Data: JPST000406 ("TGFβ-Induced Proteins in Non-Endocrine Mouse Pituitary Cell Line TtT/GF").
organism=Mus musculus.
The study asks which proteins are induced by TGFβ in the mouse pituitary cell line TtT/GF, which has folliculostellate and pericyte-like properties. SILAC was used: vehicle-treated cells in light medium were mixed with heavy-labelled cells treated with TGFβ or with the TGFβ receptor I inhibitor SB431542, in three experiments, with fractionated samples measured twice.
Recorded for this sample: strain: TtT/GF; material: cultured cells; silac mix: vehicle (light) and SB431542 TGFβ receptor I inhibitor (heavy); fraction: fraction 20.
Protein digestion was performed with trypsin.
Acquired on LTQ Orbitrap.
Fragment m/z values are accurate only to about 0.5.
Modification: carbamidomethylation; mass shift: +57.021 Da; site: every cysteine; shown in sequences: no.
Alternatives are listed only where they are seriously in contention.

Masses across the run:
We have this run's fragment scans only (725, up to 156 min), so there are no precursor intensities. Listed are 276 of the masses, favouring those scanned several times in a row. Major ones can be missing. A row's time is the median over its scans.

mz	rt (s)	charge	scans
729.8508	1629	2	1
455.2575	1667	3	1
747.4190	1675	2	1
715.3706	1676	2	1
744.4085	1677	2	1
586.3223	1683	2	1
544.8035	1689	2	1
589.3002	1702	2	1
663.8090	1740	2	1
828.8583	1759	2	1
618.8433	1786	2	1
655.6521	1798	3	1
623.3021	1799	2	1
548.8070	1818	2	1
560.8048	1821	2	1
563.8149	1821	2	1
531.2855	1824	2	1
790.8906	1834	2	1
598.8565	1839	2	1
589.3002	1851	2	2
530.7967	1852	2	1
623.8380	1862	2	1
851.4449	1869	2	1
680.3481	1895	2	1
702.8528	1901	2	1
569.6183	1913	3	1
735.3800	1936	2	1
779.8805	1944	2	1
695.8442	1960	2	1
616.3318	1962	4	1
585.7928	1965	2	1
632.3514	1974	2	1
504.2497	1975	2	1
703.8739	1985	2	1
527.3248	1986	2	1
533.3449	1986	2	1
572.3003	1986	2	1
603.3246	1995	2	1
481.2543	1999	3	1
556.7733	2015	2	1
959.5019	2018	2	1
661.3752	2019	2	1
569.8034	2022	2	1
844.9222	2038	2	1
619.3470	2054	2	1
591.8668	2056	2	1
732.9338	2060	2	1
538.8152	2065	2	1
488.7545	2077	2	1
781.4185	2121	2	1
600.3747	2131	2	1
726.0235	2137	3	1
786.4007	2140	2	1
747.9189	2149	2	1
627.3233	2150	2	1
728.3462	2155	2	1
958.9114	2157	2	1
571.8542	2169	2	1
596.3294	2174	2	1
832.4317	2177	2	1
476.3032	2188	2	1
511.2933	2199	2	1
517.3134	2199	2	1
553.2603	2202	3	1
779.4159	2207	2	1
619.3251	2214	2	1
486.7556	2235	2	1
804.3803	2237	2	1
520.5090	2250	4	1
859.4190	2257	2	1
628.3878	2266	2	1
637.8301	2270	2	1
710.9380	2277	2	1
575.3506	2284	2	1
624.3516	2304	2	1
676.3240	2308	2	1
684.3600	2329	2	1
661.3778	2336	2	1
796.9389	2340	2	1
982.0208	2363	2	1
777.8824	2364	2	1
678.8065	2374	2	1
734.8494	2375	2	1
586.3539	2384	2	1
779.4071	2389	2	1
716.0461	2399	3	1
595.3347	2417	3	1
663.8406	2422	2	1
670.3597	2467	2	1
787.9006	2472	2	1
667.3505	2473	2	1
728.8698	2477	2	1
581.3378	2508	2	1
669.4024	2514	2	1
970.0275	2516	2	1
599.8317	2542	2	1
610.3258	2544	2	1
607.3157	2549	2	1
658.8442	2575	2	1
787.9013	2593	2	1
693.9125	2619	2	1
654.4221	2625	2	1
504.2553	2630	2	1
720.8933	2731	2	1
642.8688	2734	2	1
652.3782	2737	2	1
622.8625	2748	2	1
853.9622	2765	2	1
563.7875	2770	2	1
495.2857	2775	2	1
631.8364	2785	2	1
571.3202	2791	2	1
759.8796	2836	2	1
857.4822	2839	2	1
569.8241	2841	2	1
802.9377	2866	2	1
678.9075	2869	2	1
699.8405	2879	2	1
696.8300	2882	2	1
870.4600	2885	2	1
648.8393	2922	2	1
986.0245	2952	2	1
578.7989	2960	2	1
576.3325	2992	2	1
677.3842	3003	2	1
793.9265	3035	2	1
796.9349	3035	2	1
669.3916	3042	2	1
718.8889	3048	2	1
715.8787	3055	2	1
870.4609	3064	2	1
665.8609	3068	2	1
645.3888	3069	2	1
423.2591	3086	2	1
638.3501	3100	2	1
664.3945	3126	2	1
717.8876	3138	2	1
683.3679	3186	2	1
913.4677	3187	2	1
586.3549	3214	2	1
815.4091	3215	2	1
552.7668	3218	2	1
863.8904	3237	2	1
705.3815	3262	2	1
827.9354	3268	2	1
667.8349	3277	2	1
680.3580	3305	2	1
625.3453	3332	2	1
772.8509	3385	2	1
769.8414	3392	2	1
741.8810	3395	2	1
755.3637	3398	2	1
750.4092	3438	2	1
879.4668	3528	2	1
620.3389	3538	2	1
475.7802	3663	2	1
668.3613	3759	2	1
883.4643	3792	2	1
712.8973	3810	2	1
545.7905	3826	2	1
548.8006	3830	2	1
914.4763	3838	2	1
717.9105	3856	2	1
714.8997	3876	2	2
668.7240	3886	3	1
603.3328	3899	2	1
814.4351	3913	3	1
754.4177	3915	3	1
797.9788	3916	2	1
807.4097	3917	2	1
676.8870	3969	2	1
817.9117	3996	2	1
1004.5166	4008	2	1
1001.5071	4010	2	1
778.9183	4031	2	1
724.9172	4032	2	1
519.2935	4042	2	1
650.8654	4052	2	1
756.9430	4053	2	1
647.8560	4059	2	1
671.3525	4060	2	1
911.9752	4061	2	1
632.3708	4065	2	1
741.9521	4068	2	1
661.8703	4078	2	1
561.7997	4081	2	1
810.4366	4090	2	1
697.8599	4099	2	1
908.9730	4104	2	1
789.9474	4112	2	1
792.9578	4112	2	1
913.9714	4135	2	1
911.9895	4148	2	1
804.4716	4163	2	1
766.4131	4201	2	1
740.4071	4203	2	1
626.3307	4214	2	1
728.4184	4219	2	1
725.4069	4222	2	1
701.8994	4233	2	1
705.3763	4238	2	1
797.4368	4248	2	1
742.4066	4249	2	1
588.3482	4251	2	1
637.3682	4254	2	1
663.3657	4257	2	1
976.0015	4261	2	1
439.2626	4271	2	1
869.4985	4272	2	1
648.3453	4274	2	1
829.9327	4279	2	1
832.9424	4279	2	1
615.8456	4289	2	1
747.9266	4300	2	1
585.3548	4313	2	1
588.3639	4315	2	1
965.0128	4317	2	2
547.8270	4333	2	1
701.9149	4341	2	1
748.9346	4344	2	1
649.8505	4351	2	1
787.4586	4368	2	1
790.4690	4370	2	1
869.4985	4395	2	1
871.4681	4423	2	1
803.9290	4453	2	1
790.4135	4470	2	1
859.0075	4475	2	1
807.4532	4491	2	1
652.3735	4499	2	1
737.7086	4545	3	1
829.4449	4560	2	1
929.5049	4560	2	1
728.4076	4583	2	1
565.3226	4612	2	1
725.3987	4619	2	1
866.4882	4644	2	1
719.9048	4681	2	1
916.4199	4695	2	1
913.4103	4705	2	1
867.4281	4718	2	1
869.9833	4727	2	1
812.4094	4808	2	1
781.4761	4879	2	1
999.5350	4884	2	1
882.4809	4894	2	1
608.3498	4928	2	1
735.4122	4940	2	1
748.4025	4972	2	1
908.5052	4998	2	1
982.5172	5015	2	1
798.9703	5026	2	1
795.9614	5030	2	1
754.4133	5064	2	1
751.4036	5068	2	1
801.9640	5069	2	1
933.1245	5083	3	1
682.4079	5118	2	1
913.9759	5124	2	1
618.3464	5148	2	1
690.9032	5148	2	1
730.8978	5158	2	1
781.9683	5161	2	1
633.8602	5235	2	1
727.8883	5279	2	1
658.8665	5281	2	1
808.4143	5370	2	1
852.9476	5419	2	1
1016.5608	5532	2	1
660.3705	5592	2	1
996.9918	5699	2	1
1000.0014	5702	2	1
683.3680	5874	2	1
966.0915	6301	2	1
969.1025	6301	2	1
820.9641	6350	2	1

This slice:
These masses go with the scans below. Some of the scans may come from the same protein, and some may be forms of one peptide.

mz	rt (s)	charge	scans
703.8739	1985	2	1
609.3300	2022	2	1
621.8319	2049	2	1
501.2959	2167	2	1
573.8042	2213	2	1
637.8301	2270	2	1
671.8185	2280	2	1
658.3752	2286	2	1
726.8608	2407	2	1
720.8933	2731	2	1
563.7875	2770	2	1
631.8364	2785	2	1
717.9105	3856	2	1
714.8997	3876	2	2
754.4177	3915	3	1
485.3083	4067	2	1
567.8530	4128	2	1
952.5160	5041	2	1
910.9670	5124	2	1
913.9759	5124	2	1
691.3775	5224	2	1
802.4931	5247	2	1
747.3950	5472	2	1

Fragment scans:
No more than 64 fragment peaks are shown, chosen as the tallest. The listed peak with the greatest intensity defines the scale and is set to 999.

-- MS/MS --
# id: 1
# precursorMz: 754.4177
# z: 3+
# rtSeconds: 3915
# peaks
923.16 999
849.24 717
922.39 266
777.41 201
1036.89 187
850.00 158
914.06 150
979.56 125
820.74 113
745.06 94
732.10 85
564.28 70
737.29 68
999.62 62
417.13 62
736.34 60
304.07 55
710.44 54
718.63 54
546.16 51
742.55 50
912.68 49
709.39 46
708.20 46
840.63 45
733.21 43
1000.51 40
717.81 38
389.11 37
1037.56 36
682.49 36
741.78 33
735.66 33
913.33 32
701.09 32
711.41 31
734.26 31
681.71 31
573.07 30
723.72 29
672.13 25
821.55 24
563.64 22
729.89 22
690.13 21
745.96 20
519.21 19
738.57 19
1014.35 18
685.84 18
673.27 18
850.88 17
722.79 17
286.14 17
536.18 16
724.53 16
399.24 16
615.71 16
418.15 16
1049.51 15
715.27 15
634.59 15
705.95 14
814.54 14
Proposed peptides:
1. TSDIFGSPVTATAPLAHPNK[Label:13C(6)]PK[Label:13C(6)] (probable, 90%)
Source protein: Jupiter microtubule associated homolog 2 (Jpt2, Q6PGH2)
Marked peaks:
304.07 b3
417.13 b4
418.15 b4 isotope
546.16 b5-H2O
564.28 b5
708.20 b7
729.89 b15 2+
777.41 y15 2+
820.74 y16 2+
849.24 y17 2+
914.06 y18-H2O 2+
923.16 y18 2+
979.56 y19 2+
1036.89 y20 2+

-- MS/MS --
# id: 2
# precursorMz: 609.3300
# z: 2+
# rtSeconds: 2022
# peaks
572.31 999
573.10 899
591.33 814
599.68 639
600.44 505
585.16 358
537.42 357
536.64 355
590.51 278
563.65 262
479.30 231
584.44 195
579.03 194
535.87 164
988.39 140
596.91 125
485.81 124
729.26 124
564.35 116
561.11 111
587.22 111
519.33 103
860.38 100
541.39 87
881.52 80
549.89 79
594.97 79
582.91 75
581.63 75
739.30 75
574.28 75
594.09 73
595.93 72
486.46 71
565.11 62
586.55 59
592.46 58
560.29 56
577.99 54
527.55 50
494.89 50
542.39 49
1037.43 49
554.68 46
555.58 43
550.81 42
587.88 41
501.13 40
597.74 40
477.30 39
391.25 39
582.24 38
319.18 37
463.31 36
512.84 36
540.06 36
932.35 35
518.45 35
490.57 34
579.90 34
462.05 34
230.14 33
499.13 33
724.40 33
Proposed peptides:
1. TQQMLHGLQR[Label:13C(6)] (probable, 90%)
Source protein: Double-strand-break repair protein rad21 homolog (Rad21, Q61550)
Marked peaks:
230.14 b2
479.30 y4
519.33 b9 2+
585.16 b5-NH3
729.26 y6
739.30 b6
860.38 y7
988.39 y8
1037.43 b9

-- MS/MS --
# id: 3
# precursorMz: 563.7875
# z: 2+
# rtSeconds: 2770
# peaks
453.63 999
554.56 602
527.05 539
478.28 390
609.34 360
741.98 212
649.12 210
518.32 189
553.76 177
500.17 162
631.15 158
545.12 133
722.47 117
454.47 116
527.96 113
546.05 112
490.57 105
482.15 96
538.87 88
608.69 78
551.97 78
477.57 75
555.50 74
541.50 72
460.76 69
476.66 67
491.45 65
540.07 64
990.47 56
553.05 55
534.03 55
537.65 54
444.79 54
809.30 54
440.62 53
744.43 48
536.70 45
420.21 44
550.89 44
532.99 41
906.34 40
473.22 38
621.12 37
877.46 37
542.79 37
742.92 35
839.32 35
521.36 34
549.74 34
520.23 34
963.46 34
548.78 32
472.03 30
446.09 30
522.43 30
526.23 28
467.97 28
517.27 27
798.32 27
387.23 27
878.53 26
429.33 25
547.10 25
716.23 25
Proposed peptides:
1. YGPSLMPGGNK[Label:13C(6)] (secure, 99%)
Source protein: 6-phosphogluconate dehydrogenase, decarboxylating (Pgd, Q9DCD0)
Marked peaks:
387.23 b4-H2O
453.63 y9 2+
478.28 y5
482.15 y10 2+
518.32 b5
554.56 precursor-H2O 2+
609.34 y6
722.47 y7
963.46 y10

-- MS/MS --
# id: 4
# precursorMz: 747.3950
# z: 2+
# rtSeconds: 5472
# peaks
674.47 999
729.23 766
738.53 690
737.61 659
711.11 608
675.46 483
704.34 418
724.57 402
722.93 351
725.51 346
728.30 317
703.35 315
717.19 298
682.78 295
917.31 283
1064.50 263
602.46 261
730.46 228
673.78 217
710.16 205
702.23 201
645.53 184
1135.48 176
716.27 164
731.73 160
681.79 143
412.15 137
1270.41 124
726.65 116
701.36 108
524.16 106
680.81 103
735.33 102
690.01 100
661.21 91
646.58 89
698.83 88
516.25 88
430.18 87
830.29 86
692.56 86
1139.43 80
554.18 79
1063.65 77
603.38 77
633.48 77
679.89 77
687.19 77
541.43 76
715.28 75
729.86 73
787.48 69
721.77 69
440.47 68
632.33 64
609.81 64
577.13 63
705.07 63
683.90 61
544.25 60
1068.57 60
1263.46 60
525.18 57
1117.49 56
Proposed peptides:
1. STGLAFSLYQAMAK[Label:13C(6)] (secure, 99%)
Source protein: Serpin H1 (Serpinh1, P19324)
Marked peaks:
412.15 b5-H2O
430.18 b5
554.18 y5
577.13 b6
704.34 y13 2+
717.19 y6
738.53 precursor-H2O 2+
830.29 y7
917.31 y8
1064.50 y9
1068.57 b10
1117.49 y10-H2O
1135.48 y10
1139.43 b11
1270.41 b12

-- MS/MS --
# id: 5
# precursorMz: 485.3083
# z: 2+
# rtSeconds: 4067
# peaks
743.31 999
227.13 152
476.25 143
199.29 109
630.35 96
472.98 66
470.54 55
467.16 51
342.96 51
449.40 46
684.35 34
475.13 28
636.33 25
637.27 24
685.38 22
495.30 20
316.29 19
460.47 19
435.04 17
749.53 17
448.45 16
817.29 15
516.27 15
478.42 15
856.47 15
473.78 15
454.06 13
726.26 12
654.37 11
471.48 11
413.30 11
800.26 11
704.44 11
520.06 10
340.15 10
Proposed peptides:
1. LIINSLYK[Label:13C(6)] (secure, 99%)
Source protein: Endoplasmin (Hsp90b1, P08113)
Marked peaks:
199.29 a2
227.13 b2
476.25 precursor-H2O 2+
630.35 y5
636.33 b6-H2O
743.31 y6

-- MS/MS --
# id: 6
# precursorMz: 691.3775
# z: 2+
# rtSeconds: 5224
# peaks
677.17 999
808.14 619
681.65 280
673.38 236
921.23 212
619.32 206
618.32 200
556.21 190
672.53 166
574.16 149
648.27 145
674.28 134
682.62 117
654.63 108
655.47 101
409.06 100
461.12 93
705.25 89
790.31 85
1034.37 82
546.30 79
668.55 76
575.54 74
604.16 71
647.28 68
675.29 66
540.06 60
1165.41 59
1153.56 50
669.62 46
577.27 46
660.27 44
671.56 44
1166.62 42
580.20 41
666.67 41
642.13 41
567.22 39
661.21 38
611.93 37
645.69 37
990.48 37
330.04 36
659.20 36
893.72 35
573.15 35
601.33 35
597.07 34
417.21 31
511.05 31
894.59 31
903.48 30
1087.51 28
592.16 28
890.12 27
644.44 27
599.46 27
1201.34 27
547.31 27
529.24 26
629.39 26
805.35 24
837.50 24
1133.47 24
Proposed peptides:
1. FTVLLMPNGPMR[Label:13C(6)] (secure, 99%)
Source protein: Proliferation-associated protein 2G4 (Pa2g4, P50580)
Marked peaks:
330.04 b3-H2O
409.06 y3
461.12 b4
556.21 b5-H2O
567.22 y10 2+
574.16 b5
580.20 y5
659.20 y6-H2O
677.17 y6
705.25 b6
808.14 y7
921.23 y8
1034.37 y9
1133.47 y10

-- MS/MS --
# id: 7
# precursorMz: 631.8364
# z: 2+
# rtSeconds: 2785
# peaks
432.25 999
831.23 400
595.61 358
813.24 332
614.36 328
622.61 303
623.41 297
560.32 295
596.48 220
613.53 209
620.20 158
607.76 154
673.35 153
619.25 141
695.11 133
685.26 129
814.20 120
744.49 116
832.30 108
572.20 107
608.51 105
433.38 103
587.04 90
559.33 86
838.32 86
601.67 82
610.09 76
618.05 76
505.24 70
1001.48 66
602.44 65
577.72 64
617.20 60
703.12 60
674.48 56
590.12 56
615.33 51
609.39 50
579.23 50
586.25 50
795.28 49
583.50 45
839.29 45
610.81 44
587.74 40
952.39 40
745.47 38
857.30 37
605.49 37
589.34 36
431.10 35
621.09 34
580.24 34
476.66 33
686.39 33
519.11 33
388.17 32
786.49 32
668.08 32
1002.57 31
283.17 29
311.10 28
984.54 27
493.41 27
Proposed peptides:
1. TCGSLALQPPGR[Label:13C(6)] (secure, 99%)
Source protein: Importin-4 (Ipo4, Q8VI75)
Marked peaks:
388.17 b4-H2O
432.25 y4
433.38 y4 isotope
519.11 b5
560.32 y5
572.20 b6-H2O
622.61 precursor-H2O 2+
673.35 y6
674.48 y6 isotope
685.26 b7-H2O
686.39 b7-H2O isotope
744.49 y7
745.47 y7 isotope
831.23 b8
832.30 b8 isotope
984.54 y10-NH3
1001.48 y10
1002.57 y10 isotope

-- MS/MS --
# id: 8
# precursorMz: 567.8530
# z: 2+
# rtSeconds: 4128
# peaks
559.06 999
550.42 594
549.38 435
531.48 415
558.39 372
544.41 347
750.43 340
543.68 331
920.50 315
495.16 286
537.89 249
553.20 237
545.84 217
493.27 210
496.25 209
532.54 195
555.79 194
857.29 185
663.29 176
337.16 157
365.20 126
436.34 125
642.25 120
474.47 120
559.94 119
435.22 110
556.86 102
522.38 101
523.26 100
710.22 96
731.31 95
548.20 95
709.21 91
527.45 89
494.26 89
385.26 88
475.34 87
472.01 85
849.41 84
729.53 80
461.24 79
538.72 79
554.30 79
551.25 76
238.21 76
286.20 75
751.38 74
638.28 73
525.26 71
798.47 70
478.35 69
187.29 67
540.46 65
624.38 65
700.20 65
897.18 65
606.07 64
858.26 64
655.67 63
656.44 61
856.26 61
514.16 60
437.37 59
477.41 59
Proposed peptides:
1. TLAVSGLGVVGR[Label:13C(6)] (secure, 99%)
Source protein: DNA topoisomerase 2-alpha (Top2a, Q01320)
Marked peaks:
238.21 y2
286.20 b3
337.16 y3
385.26 b4
436.34 y4
493.27 y5
494.26 y5 isotope
559.06 precursor-H2O 2+
624.38 b7-H2O
642.25 b7
663.29 y7
750.43 y8
751.38 y8 isotope
798.47 b9
849.41 y9
920.50 y10

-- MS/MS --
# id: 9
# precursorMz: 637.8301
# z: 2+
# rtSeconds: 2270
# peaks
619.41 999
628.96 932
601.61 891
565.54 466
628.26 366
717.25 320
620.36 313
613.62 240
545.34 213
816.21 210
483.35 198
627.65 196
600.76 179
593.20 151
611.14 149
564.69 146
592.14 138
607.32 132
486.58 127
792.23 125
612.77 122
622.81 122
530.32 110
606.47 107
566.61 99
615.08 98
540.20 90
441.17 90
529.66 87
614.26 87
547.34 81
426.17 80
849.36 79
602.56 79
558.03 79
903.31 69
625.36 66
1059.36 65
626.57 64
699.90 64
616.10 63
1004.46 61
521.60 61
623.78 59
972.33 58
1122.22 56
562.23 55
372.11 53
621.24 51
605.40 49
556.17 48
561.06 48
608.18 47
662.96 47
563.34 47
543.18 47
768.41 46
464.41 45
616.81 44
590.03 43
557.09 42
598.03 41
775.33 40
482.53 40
Proposed peptides:
1. AAQTSVAYGCIK[Label:13C(6)] (secure, 99%)
Source protein: Arginine--tRNA ligase, cytoplasmic (Rars1, Q9D0I9)
Marked peaks:
372.11 b4
426.17 y3
441.17 b5-H2O
483.35 y4
540.20 b6-H2O
611.14 b7-H2O
628.96 precursor-H2O 2+
717.25 y6
775.33 b8-NH3
792.23 b8
816.21 y7
849.36 b9
903.31 y8
1004.46 y9

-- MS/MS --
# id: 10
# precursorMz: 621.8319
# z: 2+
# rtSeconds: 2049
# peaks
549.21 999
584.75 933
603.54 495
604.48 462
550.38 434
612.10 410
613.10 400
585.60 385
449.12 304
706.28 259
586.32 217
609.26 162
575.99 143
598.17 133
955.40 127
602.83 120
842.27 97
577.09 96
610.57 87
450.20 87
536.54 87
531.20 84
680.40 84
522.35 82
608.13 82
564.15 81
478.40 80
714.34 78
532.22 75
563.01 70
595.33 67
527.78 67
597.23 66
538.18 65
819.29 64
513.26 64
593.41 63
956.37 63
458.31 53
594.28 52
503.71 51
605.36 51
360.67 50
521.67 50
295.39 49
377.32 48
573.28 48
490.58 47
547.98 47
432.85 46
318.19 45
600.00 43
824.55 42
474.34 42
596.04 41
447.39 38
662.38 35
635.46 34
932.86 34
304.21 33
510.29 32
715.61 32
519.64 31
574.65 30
Proposed peptides:
1. STVLQQQYNR[Label:13C(6)] (favoured, 70%)
2. something else (outside chance, 30%)
Source protein: Talin-1 (Tln1, P26039), if the peptide is right
Marked peaks:
458.31 y3
586.32 y4
714.34 y5
842.27 y6
955.40 y7
956.37 y7 isotope

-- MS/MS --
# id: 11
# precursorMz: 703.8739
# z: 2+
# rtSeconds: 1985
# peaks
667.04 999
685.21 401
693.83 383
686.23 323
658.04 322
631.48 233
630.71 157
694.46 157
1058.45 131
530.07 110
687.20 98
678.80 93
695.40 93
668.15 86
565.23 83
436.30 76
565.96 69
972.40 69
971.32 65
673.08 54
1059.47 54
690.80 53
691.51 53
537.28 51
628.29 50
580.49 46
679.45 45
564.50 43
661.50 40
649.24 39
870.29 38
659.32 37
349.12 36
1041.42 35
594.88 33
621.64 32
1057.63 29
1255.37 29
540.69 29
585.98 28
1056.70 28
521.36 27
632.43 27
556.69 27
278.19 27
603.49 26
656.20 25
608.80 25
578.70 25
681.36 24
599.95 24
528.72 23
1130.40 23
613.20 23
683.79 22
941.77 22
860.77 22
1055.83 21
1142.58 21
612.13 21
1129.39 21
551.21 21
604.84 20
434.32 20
Proposed peptides:
1. YNAPTSHVTPSVK[Label:13C(6)] (secure, 99%)
Source protein: C-Jun-amino-terminal kinase-interacting protein 4 (Spag9, Q58A65)
Marked peaks:
278.19 b2
349.12 b3
436.30 y4
530.07 b5-NH3 or y10 2+
537.28 y5
565.23 y11 2+
694.46 precursor-H2O 2+
870.29 b8
971.32 b9
1041.42 y10-NH3
1058.45 y10
1059.47 y10 isotope

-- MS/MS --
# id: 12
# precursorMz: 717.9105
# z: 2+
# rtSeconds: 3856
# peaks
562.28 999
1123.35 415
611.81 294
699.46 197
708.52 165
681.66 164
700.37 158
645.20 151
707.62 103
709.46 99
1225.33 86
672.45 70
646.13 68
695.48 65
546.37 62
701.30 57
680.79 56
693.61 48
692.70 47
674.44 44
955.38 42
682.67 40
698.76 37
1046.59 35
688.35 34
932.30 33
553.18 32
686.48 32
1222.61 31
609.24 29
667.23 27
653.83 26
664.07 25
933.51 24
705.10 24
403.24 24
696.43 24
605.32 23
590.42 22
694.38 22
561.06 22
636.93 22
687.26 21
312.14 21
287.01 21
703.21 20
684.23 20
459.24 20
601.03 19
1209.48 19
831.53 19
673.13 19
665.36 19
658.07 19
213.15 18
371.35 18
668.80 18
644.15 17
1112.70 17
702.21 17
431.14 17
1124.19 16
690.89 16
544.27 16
Proposed peptides:
1. LVVPASQCGSLIGK[Label:13C(6)] (uncertain, 40%)
2. something else (uncertain, 60%)
Source protein: Poly(rC)-binding protein 2 (Pcbp2, Q61990) (or a close relative), if the peptide is right
Marked peaks:
312.14 b3
562.28 y11 2+
611.81 y12 2+
667.23 a7
708.52 precursor-H2O 2+
955.38 y9
1123.35 y11
1124.19 y11 isotope
1222.61 y12
1225.33 b12

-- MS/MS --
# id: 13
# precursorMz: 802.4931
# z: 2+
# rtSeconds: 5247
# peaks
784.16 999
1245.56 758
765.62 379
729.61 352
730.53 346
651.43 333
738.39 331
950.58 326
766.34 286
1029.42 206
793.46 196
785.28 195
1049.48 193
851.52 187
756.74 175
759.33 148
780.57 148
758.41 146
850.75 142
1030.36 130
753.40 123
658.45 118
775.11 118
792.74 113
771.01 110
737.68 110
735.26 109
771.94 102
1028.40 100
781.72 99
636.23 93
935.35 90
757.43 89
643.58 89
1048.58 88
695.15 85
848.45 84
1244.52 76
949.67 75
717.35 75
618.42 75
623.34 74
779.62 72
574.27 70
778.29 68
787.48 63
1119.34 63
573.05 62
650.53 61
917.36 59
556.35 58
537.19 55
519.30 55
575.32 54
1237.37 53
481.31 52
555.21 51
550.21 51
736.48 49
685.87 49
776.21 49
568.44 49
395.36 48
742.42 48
Proposed peptides:
1. IGSTPVVVLSGLNTIK[Label:13C(6)] (secure, 99%)
Source protein: Cytochrome P450 1A2 (Cyp1a2, P00186) (or a close relative)
Marked peaks:
481.31 y4
537.19 b6-H2O
555.21 b6
623.34 y12 2+
636.23 b7-H2O
651.43 y6
717.35 y14 2+
738.39 y7
753.40 b8
793.46 precursor-H2O 2+
848.45 b9-H2O
851.52 y8
950.58 y9
1049.48 y10
1245.56 y12

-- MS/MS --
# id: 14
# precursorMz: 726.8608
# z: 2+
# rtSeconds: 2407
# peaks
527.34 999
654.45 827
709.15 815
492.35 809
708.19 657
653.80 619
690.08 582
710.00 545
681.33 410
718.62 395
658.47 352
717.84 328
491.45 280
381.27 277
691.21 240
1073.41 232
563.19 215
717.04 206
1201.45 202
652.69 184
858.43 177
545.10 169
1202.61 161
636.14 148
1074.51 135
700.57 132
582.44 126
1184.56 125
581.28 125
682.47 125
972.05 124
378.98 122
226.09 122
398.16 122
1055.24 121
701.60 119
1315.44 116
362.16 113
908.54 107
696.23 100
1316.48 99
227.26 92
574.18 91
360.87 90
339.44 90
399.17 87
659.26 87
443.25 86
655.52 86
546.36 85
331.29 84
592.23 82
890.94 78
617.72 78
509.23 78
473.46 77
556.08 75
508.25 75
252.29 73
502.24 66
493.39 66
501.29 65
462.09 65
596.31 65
Proposed peptides:
1. HNQTNSILFCGR[Label:13C(6)] (secure, 99%)
Source protein: R86 (Serpinb9b, Q9DAV6)
Marked peaks:
362.16 b3-H2O
398.16 y3
545.10 y4
658.47 y11 2+
717.84 precursor-H2O 2+
718.62 precursor-NH3 2+
858.43 y7
1073.41 y9
1074.51 y9 isotope
1201.45 y10
1202.61 y10 isotope
1315.44 y11
1316.48 y11 isotope

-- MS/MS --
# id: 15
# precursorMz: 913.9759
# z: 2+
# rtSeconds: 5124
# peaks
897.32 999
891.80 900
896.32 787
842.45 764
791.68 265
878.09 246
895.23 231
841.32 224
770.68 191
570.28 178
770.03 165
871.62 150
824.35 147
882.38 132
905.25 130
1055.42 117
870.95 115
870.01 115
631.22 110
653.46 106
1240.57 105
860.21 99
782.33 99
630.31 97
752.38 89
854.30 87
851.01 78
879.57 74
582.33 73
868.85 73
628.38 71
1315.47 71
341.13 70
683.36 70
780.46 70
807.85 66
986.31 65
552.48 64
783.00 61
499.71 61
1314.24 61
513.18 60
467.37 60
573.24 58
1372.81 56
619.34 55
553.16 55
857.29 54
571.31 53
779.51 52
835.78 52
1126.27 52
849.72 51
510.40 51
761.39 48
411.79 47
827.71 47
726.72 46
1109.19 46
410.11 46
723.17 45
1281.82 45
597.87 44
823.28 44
Proposed peptides:
1. NMPSLSAATLASLGGTSSR[Label:13C(6)] (secure, 99%)
Source protein: Leucine-rich repeat flightless-interacting protein 1 (Lrrfip1, Q3UZ39)
Marked peaks:
513.18 y5
553.16 y6-NH3
570.28 y6
571.31 y6 isotope
630.31 b6
752.38 y8-H2O
782.33 y17-H2O 2+
791.68 y17 2+
823.28 y9-H2O
824.35 y9-NH3
841.32 y9
905.25 precursor-H2O 2+
986.31 b10
1055.42 y11
1240.57 b13-NH3

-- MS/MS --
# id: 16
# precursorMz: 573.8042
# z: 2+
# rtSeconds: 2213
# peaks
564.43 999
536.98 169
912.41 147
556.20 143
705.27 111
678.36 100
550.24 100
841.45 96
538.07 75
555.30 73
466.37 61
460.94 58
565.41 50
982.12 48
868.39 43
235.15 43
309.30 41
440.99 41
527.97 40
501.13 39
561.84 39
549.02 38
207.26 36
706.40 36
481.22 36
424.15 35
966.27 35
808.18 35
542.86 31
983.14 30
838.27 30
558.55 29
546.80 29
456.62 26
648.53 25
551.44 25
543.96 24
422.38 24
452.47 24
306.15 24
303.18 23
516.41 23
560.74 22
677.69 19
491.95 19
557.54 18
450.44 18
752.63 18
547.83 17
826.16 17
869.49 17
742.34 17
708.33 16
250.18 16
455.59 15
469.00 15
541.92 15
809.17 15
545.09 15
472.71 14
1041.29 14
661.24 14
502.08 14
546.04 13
Proposed peptides:
1. YAAYQQLQR[Label:13C(6)] (secure, 99%)
Source protein: Sulfiredoxin-1 (Srxn1, Q9D975)
Marked peaks:
235.15 b2
306.15 b3
309.30 y2
422.38 y3
550.24 y4
564.43 precursor-H2O 2+
678.36 y5
838.27 b7
841.45 y6
912.41 y7

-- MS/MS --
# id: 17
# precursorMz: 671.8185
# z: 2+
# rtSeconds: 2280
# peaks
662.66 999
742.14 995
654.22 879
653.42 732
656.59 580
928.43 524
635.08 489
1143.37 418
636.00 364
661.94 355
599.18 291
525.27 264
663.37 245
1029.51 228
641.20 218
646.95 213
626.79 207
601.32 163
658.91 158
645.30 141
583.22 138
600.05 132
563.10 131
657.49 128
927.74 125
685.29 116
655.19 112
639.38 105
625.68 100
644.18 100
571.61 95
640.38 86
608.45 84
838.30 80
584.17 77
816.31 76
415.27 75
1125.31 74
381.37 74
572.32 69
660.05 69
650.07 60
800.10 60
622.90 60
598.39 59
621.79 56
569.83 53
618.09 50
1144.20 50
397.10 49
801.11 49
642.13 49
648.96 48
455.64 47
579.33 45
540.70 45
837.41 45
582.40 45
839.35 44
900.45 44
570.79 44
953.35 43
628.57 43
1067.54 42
Proposed peptides:
1. AQNTWGCGSSLR[Label:13C(6)] (secure, 99%)
Source protein: Prelamin-A/C (Lmna, P48678)
Marked peaks:
381.37 y3
397.10 b4-H2O
415.27 b4
525.27 y5
572.32 y10 2+
583.22 b5-H2O
601.32 b5
641.20 b6-NH3
642.13 b6-NH3 isotope
662.66 precursor-H2O 2+
685.29 y6
742.14 y7
928.43 y8
1029.51 y9
1143.37 y10
1144.20 y10 isotope

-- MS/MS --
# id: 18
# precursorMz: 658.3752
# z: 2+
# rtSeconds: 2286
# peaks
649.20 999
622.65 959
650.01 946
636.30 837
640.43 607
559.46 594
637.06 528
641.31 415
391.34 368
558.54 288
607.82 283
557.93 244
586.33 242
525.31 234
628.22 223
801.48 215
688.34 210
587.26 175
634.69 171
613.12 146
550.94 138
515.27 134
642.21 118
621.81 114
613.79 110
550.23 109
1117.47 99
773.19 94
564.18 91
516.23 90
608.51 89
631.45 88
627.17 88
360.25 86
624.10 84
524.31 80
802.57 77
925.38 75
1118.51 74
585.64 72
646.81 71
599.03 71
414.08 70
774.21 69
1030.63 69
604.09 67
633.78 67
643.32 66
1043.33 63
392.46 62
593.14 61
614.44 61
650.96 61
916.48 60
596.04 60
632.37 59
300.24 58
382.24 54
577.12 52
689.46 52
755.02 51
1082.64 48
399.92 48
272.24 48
Proposed peptides:
1. TPSNDLYK[Label:13C(6)]PLR[Label:13C(6)] (secure, 99%)
Source protein: Programmed cell death 6-interacting protein (Pdcd6ip, Q9WU78)
Marked peaks:
382.24 b4-H2O
391.34 y3
392.46 y3 isotope
515.27 b5
525.31 y4
550.23 y9-H2O 2+
559.46 y9 2+
607.82 y10 2+
628.22 b6
649.20 precursor-H2O 2+
688.34 y5
689.46 y5 isotope
773.19 b7-H2O
801.48 y6
802.57 y6 isotope
916.48 y7
925.38 b8
1030.63 y8
1117.47 y9 or b10-H2O

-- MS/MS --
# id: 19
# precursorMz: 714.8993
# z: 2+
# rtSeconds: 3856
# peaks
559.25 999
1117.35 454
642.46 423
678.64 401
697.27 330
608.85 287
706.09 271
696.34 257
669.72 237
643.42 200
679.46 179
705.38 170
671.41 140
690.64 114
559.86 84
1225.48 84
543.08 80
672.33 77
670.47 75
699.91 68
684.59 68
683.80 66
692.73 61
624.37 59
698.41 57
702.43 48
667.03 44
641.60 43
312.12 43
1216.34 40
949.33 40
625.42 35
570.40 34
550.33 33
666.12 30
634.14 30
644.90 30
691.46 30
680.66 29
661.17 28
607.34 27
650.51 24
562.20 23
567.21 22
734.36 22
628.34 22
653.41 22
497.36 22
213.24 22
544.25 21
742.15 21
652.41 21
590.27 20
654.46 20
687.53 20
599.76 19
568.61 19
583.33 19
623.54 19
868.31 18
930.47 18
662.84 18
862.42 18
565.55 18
Proposed peptides:
1. LVVPASQCGSLIGK (probable, 90%)
Source protein: Poly(rC)-binding protein 2 (Pcbp2, Q61990) (or a close relative)
Marked peaks:
213.24 b2
312.12 b3
559.25 y11 2+
567.21 b6
608.85 y12 2+
706.09 precursor-H2O 2+
734.36 y7
949.33 y9
1117.35 y11
1225.48 b12

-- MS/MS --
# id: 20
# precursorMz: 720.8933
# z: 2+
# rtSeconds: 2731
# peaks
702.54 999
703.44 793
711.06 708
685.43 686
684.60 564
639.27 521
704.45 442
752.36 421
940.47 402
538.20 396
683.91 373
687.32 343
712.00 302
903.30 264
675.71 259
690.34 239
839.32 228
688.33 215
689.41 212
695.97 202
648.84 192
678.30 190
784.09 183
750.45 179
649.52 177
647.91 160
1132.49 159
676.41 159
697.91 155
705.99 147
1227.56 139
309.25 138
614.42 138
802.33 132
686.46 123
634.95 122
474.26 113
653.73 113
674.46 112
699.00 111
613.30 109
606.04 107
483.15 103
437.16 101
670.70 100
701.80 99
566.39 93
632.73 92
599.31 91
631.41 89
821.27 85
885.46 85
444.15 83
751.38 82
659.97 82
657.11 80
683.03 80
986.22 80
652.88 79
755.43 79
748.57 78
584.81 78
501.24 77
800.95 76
Proposed peptides:
1. NVTSVTSLTTQQR[Label:13C(6)] (secure, 99%)
Source protein: Myb-binding protein 1A (Mybbp1a, Q7TPV4)
Marked peaks:
309.25 y2
437.16 y3
483.15 b5-H2O
501.24 b5
538.20 y4
614.42 y11 2+
639.27 y5
752.36 y6
802.33 b8
839.32 y7
885.46 b9-H2O
903.30 b9
940.47 y8
1132.49 b11
1227.56 y11

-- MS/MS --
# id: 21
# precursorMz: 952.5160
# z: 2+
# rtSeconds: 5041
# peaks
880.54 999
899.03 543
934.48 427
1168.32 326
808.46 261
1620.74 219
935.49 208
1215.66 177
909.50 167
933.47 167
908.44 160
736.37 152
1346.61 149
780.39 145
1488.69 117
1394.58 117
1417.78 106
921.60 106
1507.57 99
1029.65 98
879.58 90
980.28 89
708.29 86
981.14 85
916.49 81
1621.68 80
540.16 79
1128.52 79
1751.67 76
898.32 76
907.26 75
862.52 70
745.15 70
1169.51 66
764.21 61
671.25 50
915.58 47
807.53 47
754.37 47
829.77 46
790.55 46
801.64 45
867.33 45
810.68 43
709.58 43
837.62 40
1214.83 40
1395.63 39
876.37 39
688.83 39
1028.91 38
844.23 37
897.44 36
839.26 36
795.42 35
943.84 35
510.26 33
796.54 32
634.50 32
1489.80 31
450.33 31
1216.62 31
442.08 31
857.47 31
Proposed peptides:
1. SGTGIAAMSVMR[Label:13C(6)]PELIMK[Label:13C(6)] (secure, 99%)
Source protein: V-type proton ATPase 16 kDa proteolipid subunit c (Atp6v0c, P63082)
Marked peaks:
510.26 y4
540.16 b7-H2O
671.25 b8-H2O
736.37 y6
829.77 y15 2+
857.47 b10-H2O
876.37 b17 2+
880.54 y16 2+
898.32 y7
909.50 y17 2+
1029.65 y8
1128.52 y9
1168.32 b12
1169.51 b12 isotope
1215.66 y10
1216.62 y10 isotope
1346.61 y11
1394.58 b14
1395.63 b14 isotope
1417.78 y12
1488.69 y13
1507.57 b15
1620.74 b16
1621.68 b16 isotope
1751.67 b17

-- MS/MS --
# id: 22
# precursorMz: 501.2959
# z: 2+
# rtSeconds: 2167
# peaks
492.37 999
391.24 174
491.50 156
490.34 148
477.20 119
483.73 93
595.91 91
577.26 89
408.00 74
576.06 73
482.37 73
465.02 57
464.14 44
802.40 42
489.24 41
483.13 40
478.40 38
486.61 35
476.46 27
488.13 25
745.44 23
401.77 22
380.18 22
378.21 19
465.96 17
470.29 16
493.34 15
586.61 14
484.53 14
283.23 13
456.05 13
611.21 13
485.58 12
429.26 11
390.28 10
Proposed peptides:
1. QAGPASVPLR[Label:13C(6)] (secure, 99%)
Source protein: Protein disulfide-isomerase A3 (Pdia3, P27773)
Marked peaks:
391.24 y3
401.77 y8 2+
490.34 y4
492.37 precursor-H2O 2+
577.26 y5
745.44 y7
802.40 y8

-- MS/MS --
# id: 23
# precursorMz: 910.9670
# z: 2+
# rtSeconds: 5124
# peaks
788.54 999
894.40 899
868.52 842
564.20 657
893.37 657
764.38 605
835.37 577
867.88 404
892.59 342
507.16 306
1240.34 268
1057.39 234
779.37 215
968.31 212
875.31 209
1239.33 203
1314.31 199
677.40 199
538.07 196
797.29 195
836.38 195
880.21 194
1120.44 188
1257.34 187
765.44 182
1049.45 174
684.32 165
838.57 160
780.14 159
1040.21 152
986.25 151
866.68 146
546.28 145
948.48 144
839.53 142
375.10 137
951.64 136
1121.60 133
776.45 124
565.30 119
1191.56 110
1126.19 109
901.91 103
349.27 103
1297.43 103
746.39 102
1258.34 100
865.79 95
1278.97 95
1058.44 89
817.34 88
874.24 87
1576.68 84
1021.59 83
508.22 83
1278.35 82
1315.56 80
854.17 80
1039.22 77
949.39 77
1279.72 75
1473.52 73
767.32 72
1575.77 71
Compared with scan 15, this peptide measures about 6.02 Da lighter. Recurring here: scan 15's b10. Shifted by that mass, divided by the ion's charge: that scan's y5 to 507.16, y6 to 564.20, y9 to 835.37, y11 to 1049.45, y17 2+ to 788.54.
Proposed peptides:
1. NMPSLSAATLASLGGTSSR (secure, 99%)
Source protein: Leucine-rich repeat flightless-interacting protein 1 (Lrrfip1, Q3UZ39)
Marked peaks:
349.27 y3
507.16 y5
508.22 y5 isotope
564.20 y6
565.30 y6 isotope
677.40 y7
684.32 b7-NH3
746.39 y8-H2O
764.38 y8
765.44 y8 isotope
788.54 y17 2+
817.34 y9-H2O
835.37 y9
836.38 y9 isotope
854.17 y18 2+
901.91 precursor-H2O 2+
948.48 y10
949.39 y10 isotope
968.31 b10-H2O
986.25 b10
1039.22 b11-H2O
1049.45 y11
1057.39 b11
1058.44 b11 isotope
1120.44 y12
1121.60 y12 isotope
1191.56 y13
1278.35 y14
1297.43 b14-NH3
1575.77 y17
1576.68 y17 isotope

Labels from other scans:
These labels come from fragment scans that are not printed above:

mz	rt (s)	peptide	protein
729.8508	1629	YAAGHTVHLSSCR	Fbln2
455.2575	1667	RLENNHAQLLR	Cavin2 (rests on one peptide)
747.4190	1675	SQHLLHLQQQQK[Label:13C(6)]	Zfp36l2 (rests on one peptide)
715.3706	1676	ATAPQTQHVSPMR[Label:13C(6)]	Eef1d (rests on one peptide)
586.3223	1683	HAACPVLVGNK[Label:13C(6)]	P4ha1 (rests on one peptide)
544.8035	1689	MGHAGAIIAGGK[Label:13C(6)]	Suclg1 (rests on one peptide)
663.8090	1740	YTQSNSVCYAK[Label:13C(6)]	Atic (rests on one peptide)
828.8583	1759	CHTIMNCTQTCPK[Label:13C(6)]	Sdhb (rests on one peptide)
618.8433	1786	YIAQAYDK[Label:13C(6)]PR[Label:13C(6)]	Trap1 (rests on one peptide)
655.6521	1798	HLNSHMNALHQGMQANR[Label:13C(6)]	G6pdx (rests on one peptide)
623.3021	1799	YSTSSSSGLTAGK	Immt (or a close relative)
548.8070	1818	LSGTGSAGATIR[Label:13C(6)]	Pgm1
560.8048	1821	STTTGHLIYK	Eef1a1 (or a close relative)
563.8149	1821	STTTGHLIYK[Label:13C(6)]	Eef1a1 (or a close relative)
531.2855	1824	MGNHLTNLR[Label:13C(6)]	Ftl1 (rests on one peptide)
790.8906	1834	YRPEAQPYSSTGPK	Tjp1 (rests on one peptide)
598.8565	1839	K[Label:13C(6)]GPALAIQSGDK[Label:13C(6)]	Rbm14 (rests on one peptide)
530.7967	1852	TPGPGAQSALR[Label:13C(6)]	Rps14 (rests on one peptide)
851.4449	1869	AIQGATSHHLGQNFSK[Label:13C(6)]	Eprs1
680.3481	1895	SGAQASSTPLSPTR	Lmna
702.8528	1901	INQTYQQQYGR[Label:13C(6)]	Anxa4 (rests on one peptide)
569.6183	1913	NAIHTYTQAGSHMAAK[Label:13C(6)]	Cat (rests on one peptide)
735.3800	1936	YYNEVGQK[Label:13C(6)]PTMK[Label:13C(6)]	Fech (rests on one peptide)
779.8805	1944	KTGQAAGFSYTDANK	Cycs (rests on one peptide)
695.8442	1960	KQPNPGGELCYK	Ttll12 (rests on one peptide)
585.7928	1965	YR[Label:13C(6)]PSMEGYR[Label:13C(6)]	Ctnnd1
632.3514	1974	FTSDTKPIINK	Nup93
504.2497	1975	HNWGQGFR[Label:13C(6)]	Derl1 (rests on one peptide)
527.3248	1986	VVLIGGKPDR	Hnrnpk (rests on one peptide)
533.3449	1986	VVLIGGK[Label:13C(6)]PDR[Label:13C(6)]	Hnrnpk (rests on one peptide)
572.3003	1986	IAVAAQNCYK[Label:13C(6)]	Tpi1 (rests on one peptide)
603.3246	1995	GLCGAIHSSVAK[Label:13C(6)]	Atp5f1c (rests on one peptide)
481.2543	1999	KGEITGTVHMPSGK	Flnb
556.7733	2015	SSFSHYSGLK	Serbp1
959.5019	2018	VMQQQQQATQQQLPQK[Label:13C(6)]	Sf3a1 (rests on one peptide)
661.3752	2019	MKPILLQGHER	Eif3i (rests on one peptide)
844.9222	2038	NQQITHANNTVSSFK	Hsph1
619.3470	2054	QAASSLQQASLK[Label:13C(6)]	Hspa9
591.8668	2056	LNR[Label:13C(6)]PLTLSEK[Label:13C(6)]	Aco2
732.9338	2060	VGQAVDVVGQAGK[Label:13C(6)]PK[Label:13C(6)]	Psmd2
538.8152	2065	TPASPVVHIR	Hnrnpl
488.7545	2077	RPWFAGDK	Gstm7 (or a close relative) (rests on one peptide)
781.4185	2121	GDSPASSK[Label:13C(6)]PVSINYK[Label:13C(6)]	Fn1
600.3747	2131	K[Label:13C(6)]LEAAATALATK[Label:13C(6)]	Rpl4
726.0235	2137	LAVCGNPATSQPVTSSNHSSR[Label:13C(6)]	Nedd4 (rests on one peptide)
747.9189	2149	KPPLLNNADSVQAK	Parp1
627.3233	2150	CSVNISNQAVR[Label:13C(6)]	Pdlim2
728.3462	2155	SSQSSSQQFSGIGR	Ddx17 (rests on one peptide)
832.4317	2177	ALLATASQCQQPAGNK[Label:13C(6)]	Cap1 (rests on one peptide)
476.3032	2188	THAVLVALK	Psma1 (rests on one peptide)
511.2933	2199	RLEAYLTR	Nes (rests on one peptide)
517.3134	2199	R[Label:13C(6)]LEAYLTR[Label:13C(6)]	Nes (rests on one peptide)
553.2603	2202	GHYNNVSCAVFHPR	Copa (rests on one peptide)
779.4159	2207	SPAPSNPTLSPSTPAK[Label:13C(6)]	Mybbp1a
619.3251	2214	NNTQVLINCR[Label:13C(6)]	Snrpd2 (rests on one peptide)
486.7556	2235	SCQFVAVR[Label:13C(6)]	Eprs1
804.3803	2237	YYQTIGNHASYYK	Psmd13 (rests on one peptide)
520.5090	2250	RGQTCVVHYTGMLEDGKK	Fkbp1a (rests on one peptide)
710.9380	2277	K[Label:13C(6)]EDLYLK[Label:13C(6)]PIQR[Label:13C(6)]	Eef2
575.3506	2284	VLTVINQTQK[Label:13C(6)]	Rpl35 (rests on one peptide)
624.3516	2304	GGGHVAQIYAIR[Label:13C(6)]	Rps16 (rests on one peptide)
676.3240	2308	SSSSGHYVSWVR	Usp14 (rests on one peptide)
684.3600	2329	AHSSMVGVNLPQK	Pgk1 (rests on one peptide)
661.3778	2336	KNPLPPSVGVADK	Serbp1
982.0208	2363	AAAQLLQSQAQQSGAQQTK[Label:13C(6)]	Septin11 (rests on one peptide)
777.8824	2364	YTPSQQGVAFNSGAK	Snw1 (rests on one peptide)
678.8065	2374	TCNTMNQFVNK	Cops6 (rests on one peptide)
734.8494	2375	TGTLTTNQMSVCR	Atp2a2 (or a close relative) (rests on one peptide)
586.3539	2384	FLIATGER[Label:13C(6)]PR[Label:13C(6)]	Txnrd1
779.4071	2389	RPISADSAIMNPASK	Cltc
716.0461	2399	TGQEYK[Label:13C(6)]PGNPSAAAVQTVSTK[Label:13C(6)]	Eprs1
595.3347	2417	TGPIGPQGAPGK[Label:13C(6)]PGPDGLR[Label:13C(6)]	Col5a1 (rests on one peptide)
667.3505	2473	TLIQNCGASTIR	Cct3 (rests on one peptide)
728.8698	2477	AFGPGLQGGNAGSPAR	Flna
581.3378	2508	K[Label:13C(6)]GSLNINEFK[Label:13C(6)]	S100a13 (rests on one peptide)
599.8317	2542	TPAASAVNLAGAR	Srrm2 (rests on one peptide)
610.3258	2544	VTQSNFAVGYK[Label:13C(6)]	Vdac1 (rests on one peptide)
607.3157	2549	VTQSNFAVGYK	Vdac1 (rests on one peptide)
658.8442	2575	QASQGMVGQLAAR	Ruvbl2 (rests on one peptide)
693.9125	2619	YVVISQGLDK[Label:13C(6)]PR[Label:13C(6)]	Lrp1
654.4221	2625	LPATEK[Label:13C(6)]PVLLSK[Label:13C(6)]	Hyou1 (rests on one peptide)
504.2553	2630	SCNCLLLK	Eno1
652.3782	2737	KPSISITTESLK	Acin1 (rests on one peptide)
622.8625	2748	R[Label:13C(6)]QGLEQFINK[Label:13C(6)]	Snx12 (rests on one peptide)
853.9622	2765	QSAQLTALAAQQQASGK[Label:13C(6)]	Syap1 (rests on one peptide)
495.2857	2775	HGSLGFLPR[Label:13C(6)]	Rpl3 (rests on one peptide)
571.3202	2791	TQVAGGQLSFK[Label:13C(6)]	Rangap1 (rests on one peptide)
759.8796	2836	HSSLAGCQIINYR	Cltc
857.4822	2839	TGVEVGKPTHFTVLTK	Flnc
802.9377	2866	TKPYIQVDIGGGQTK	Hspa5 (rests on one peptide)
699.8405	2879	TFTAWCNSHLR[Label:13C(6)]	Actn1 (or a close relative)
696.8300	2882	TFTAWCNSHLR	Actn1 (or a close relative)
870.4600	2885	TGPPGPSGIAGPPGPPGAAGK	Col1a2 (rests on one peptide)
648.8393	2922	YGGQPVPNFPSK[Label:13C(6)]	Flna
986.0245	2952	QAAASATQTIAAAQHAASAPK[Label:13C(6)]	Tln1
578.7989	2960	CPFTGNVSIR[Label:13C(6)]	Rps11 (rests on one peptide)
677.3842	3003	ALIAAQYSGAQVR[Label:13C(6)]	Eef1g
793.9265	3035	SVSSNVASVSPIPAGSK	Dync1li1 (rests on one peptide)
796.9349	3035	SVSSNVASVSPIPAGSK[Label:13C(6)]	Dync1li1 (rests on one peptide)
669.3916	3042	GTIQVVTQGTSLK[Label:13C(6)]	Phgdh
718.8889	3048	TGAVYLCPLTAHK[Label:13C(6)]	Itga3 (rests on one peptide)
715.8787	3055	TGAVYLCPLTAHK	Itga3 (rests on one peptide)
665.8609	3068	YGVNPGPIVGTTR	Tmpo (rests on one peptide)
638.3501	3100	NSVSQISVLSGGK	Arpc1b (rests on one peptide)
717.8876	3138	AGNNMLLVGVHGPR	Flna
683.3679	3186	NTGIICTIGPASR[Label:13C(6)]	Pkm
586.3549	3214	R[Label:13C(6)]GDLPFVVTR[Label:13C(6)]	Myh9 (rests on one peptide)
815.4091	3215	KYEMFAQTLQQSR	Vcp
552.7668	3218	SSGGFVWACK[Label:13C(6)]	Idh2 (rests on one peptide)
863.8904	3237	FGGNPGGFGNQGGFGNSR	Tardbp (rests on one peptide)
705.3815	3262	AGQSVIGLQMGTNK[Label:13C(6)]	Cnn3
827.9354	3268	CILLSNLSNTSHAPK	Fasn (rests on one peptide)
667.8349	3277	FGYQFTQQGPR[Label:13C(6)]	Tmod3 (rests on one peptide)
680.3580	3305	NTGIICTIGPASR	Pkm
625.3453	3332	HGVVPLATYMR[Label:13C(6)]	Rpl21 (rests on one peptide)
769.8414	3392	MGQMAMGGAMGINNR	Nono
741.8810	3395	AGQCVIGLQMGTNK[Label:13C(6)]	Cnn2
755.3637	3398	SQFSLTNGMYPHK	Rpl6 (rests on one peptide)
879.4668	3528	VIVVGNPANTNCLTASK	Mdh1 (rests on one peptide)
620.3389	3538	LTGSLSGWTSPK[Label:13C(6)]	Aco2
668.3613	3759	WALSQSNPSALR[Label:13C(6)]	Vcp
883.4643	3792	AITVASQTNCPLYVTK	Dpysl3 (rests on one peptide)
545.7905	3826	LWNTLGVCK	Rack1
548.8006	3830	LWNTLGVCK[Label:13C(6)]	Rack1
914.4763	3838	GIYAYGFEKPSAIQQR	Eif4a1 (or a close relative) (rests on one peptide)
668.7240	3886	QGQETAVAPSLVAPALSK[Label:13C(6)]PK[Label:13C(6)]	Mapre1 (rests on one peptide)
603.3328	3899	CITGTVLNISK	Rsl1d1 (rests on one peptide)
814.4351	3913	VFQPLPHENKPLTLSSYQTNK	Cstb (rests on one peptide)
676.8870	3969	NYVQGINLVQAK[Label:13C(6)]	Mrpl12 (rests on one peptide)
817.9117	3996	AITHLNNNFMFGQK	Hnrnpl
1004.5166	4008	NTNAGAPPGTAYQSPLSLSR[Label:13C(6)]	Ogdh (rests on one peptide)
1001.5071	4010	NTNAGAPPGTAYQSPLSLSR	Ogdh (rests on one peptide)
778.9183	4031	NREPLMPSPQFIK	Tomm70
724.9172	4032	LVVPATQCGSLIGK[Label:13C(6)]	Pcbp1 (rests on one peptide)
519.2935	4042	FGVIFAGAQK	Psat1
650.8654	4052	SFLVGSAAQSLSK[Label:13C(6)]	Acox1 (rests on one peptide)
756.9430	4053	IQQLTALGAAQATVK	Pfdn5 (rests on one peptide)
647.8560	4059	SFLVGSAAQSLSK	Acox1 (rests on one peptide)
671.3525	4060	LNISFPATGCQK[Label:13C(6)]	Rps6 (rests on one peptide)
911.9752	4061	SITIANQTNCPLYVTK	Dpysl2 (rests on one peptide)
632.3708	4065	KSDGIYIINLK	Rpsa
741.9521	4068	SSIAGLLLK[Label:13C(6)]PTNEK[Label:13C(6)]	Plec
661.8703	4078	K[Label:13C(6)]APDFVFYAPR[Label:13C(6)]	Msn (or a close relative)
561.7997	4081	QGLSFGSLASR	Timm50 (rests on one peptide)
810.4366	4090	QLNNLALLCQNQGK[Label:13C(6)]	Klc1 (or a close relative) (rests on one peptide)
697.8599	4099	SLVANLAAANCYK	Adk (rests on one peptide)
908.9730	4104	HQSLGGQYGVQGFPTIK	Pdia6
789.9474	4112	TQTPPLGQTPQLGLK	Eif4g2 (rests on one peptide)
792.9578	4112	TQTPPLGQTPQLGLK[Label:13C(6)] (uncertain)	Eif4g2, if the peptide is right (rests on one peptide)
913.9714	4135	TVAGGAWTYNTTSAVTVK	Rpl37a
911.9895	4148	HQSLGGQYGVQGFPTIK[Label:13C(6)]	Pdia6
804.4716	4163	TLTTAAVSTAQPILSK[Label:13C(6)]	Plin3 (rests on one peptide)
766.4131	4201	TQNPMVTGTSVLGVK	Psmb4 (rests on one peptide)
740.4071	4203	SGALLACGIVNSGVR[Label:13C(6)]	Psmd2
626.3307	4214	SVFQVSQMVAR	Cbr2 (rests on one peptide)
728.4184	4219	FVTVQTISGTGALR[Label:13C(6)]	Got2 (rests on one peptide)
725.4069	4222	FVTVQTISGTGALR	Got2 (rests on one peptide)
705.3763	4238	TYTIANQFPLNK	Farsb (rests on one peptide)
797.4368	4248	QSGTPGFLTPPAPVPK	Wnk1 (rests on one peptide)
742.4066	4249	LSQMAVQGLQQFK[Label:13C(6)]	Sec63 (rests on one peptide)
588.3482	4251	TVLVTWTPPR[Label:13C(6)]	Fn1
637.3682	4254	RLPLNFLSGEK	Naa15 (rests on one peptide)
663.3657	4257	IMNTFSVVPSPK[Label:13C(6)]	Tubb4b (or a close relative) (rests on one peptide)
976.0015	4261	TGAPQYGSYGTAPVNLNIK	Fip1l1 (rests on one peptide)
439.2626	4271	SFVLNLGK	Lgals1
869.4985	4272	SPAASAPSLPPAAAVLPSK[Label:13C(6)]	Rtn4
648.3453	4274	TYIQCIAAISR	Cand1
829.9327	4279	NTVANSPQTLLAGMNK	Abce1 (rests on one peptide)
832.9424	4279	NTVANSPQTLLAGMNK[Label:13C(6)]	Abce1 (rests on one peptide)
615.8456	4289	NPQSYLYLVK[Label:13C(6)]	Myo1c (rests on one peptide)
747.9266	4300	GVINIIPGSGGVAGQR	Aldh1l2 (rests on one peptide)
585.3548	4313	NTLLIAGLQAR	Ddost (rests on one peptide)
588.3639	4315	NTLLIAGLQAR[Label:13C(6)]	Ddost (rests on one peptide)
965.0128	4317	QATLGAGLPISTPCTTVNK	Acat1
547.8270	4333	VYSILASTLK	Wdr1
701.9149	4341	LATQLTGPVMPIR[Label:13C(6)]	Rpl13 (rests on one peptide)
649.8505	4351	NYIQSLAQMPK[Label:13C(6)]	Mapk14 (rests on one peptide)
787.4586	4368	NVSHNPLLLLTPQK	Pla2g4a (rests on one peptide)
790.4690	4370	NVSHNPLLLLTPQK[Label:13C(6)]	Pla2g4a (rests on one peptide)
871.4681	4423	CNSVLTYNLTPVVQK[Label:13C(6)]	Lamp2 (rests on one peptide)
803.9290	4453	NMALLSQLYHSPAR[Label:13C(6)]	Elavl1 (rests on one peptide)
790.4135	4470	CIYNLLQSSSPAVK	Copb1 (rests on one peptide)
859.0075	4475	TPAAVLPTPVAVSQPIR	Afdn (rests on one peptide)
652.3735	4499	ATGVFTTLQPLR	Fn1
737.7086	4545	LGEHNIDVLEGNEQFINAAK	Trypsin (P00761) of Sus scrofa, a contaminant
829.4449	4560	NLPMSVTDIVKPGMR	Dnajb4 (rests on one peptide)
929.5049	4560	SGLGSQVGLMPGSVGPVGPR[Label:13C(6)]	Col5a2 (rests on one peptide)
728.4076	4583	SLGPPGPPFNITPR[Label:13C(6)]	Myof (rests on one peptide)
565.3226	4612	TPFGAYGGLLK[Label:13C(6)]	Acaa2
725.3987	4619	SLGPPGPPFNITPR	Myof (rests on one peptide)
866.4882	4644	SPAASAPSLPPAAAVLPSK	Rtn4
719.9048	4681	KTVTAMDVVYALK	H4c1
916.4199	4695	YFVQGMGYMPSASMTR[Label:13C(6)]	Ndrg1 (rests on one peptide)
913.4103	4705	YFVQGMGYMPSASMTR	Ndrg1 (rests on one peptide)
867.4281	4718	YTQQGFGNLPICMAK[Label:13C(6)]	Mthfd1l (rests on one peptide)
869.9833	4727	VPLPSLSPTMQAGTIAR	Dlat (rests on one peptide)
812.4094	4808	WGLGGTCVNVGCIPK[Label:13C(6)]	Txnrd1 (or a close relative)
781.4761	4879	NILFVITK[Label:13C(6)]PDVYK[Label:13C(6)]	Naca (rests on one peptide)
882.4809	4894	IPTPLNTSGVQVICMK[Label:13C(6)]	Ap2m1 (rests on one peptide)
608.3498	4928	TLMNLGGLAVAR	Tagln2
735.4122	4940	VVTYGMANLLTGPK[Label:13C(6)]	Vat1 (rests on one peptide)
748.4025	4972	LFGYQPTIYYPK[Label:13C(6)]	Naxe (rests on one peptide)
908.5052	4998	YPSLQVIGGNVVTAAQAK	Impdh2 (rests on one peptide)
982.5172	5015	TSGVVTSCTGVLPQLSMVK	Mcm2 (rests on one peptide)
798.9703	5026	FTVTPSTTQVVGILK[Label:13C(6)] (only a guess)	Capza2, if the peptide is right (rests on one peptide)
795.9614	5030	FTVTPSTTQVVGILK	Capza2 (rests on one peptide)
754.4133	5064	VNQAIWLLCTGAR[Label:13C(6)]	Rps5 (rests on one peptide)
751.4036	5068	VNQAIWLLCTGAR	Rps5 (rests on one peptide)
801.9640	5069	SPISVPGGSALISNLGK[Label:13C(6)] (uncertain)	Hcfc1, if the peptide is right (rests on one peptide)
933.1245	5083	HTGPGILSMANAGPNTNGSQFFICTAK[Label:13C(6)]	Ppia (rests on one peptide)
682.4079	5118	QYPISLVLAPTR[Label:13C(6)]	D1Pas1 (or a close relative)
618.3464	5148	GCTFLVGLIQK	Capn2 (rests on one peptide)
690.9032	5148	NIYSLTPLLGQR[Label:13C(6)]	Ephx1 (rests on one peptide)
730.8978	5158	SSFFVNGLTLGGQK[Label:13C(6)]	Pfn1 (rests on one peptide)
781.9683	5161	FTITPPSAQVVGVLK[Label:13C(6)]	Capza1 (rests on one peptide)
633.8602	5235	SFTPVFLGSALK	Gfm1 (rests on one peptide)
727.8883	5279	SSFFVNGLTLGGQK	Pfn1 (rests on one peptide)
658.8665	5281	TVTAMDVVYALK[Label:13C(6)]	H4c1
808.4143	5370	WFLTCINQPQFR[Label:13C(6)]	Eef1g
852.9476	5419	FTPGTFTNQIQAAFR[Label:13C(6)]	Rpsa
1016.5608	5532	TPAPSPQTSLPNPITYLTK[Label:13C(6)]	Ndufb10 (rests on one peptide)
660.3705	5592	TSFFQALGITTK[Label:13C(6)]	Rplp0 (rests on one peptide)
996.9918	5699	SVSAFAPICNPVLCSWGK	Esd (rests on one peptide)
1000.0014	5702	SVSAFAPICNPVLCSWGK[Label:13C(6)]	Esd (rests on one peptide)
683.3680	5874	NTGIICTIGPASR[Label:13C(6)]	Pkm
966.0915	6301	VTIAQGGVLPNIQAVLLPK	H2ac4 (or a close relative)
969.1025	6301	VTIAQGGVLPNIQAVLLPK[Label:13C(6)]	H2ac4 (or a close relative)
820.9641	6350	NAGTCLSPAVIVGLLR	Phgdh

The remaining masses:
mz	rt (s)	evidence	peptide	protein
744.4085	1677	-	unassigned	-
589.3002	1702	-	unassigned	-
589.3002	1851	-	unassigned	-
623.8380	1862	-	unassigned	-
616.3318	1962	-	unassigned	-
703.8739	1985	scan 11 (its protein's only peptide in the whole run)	YNAPTSHVTPSVK[Label:13C(6)]	Spag9 (rests on one peptide)
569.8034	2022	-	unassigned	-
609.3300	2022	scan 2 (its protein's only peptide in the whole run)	TQQMLHGLQR[Label:13C(6)]	Rad21 (rests on one peptide)
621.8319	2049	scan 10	STVLQQQYNR[Label:13C(6)] (uncertain)	Tln1, if the peptide is right
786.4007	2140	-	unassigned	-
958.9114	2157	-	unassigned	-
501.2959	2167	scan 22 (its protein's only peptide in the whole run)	QAGPASVPLR[Label:13C(6)]	Pdia3 (rests on one peptide)
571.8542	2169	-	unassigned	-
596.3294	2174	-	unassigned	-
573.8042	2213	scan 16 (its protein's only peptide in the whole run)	YAAYQQLQR[Label:13C(6)]	Srxn1 (rests on one peptide)
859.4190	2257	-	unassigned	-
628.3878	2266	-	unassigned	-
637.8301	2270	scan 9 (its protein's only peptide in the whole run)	AAQTSVAYGCIK[Label:13C(6)]	Rars1 (rests on one peptide)
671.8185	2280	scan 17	AQNTWGCGSSLR[Label:13C(6)]	Lmna
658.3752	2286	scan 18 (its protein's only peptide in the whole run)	TPSNDLYK[Label:13C(6)]PLR[Label:13C(6)]	Pdcd6ip (rests on one peptide)
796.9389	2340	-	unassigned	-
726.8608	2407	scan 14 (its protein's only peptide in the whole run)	HNQTNSILFCGR[Label:13C(6)]	Serpinb9b (rests on one peptide)
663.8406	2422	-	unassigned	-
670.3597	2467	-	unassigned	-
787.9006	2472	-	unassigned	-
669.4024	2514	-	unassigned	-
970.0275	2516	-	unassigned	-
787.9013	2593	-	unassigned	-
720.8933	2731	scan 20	NVTSVTSLTTQQR[Label:13C(6)]	Mybbp1a
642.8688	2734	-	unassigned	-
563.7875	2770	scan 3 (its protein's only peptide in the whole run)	YGPSLMPGGNK[Label:13C(6)]	Pgd (rests on one peptide)
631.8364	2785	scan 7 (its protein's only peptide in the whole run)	TCGSLALQPPGR[Label:13C(6)]	Ipo4 (rests on one peptide)
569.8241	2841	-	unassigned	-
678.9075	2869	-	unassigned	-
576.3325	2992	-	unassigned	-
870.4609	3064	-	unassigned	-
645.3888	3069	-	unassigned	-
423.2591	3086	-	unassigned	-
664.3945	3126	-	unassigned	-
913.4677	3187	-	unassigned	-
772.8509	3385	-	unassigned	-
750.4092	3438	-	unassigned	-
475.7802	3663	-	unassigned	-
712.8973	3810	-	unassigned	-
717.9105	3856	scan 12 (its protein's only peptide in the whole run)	LVVPASQCGSLIGK[Label:13C(6)] (only a guess)	Pcbp2 (or a close relative), if the peptide is right (rests on one peptide)
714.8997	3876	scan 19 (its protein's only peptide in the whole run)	LVVPASQCGSLIGK	Pcbp2 (or a close relative) (rests on one peptide)
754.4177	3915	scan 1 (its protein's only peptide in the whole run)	TSDIFGSPVTATAPLAHPNK[Label:13C(6)]PK[Label:13C(6)]	Jpt2 (rests on one peptide)
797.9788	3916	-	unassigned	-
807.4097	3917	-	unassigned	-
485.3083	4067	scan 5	LIINSLYK[Label:13C(6)]	Hsp90b1
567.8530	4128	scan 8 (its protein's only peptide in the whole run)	TLAVSGLGVVGR[Label:13C(6)]	Top2a (rests on one peptide)
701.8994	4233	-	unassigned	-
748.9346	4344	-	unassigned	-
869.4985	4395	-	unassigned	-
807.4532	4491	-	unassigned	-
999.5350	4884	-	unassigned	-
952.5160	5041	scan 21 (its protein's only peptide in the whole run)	SGTGIAAMSVMR[Label:13C(6)]PELIMK[Label:13C(6)]	Atp6v0c (rests on one peptide)
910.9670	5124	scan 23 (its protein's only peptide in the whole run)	NMPSLSAATLASLGGTSSR	Lrrfip1 (rests on one peptide)
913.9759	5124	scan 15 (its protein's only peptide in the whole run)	NMPSLSAATLASLGGTSSR[Label:13C(6)]	Lrrfip1 (rests on one peptide)
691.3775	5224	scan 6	FTVLLMPNGPMR[Label:13C(6)]	Pa2g4
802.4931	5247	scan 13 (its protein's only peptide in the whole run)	IGSTPVVVLSGLNTIK[Label:13C(6)]	Cyp1a2 (or a close relative) (rests on one peptide)
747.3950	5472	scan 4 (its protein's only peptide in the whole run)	STGLAFSLYQAMAK[Label:13C(6)]	Serpinh1 (rests on one peptide)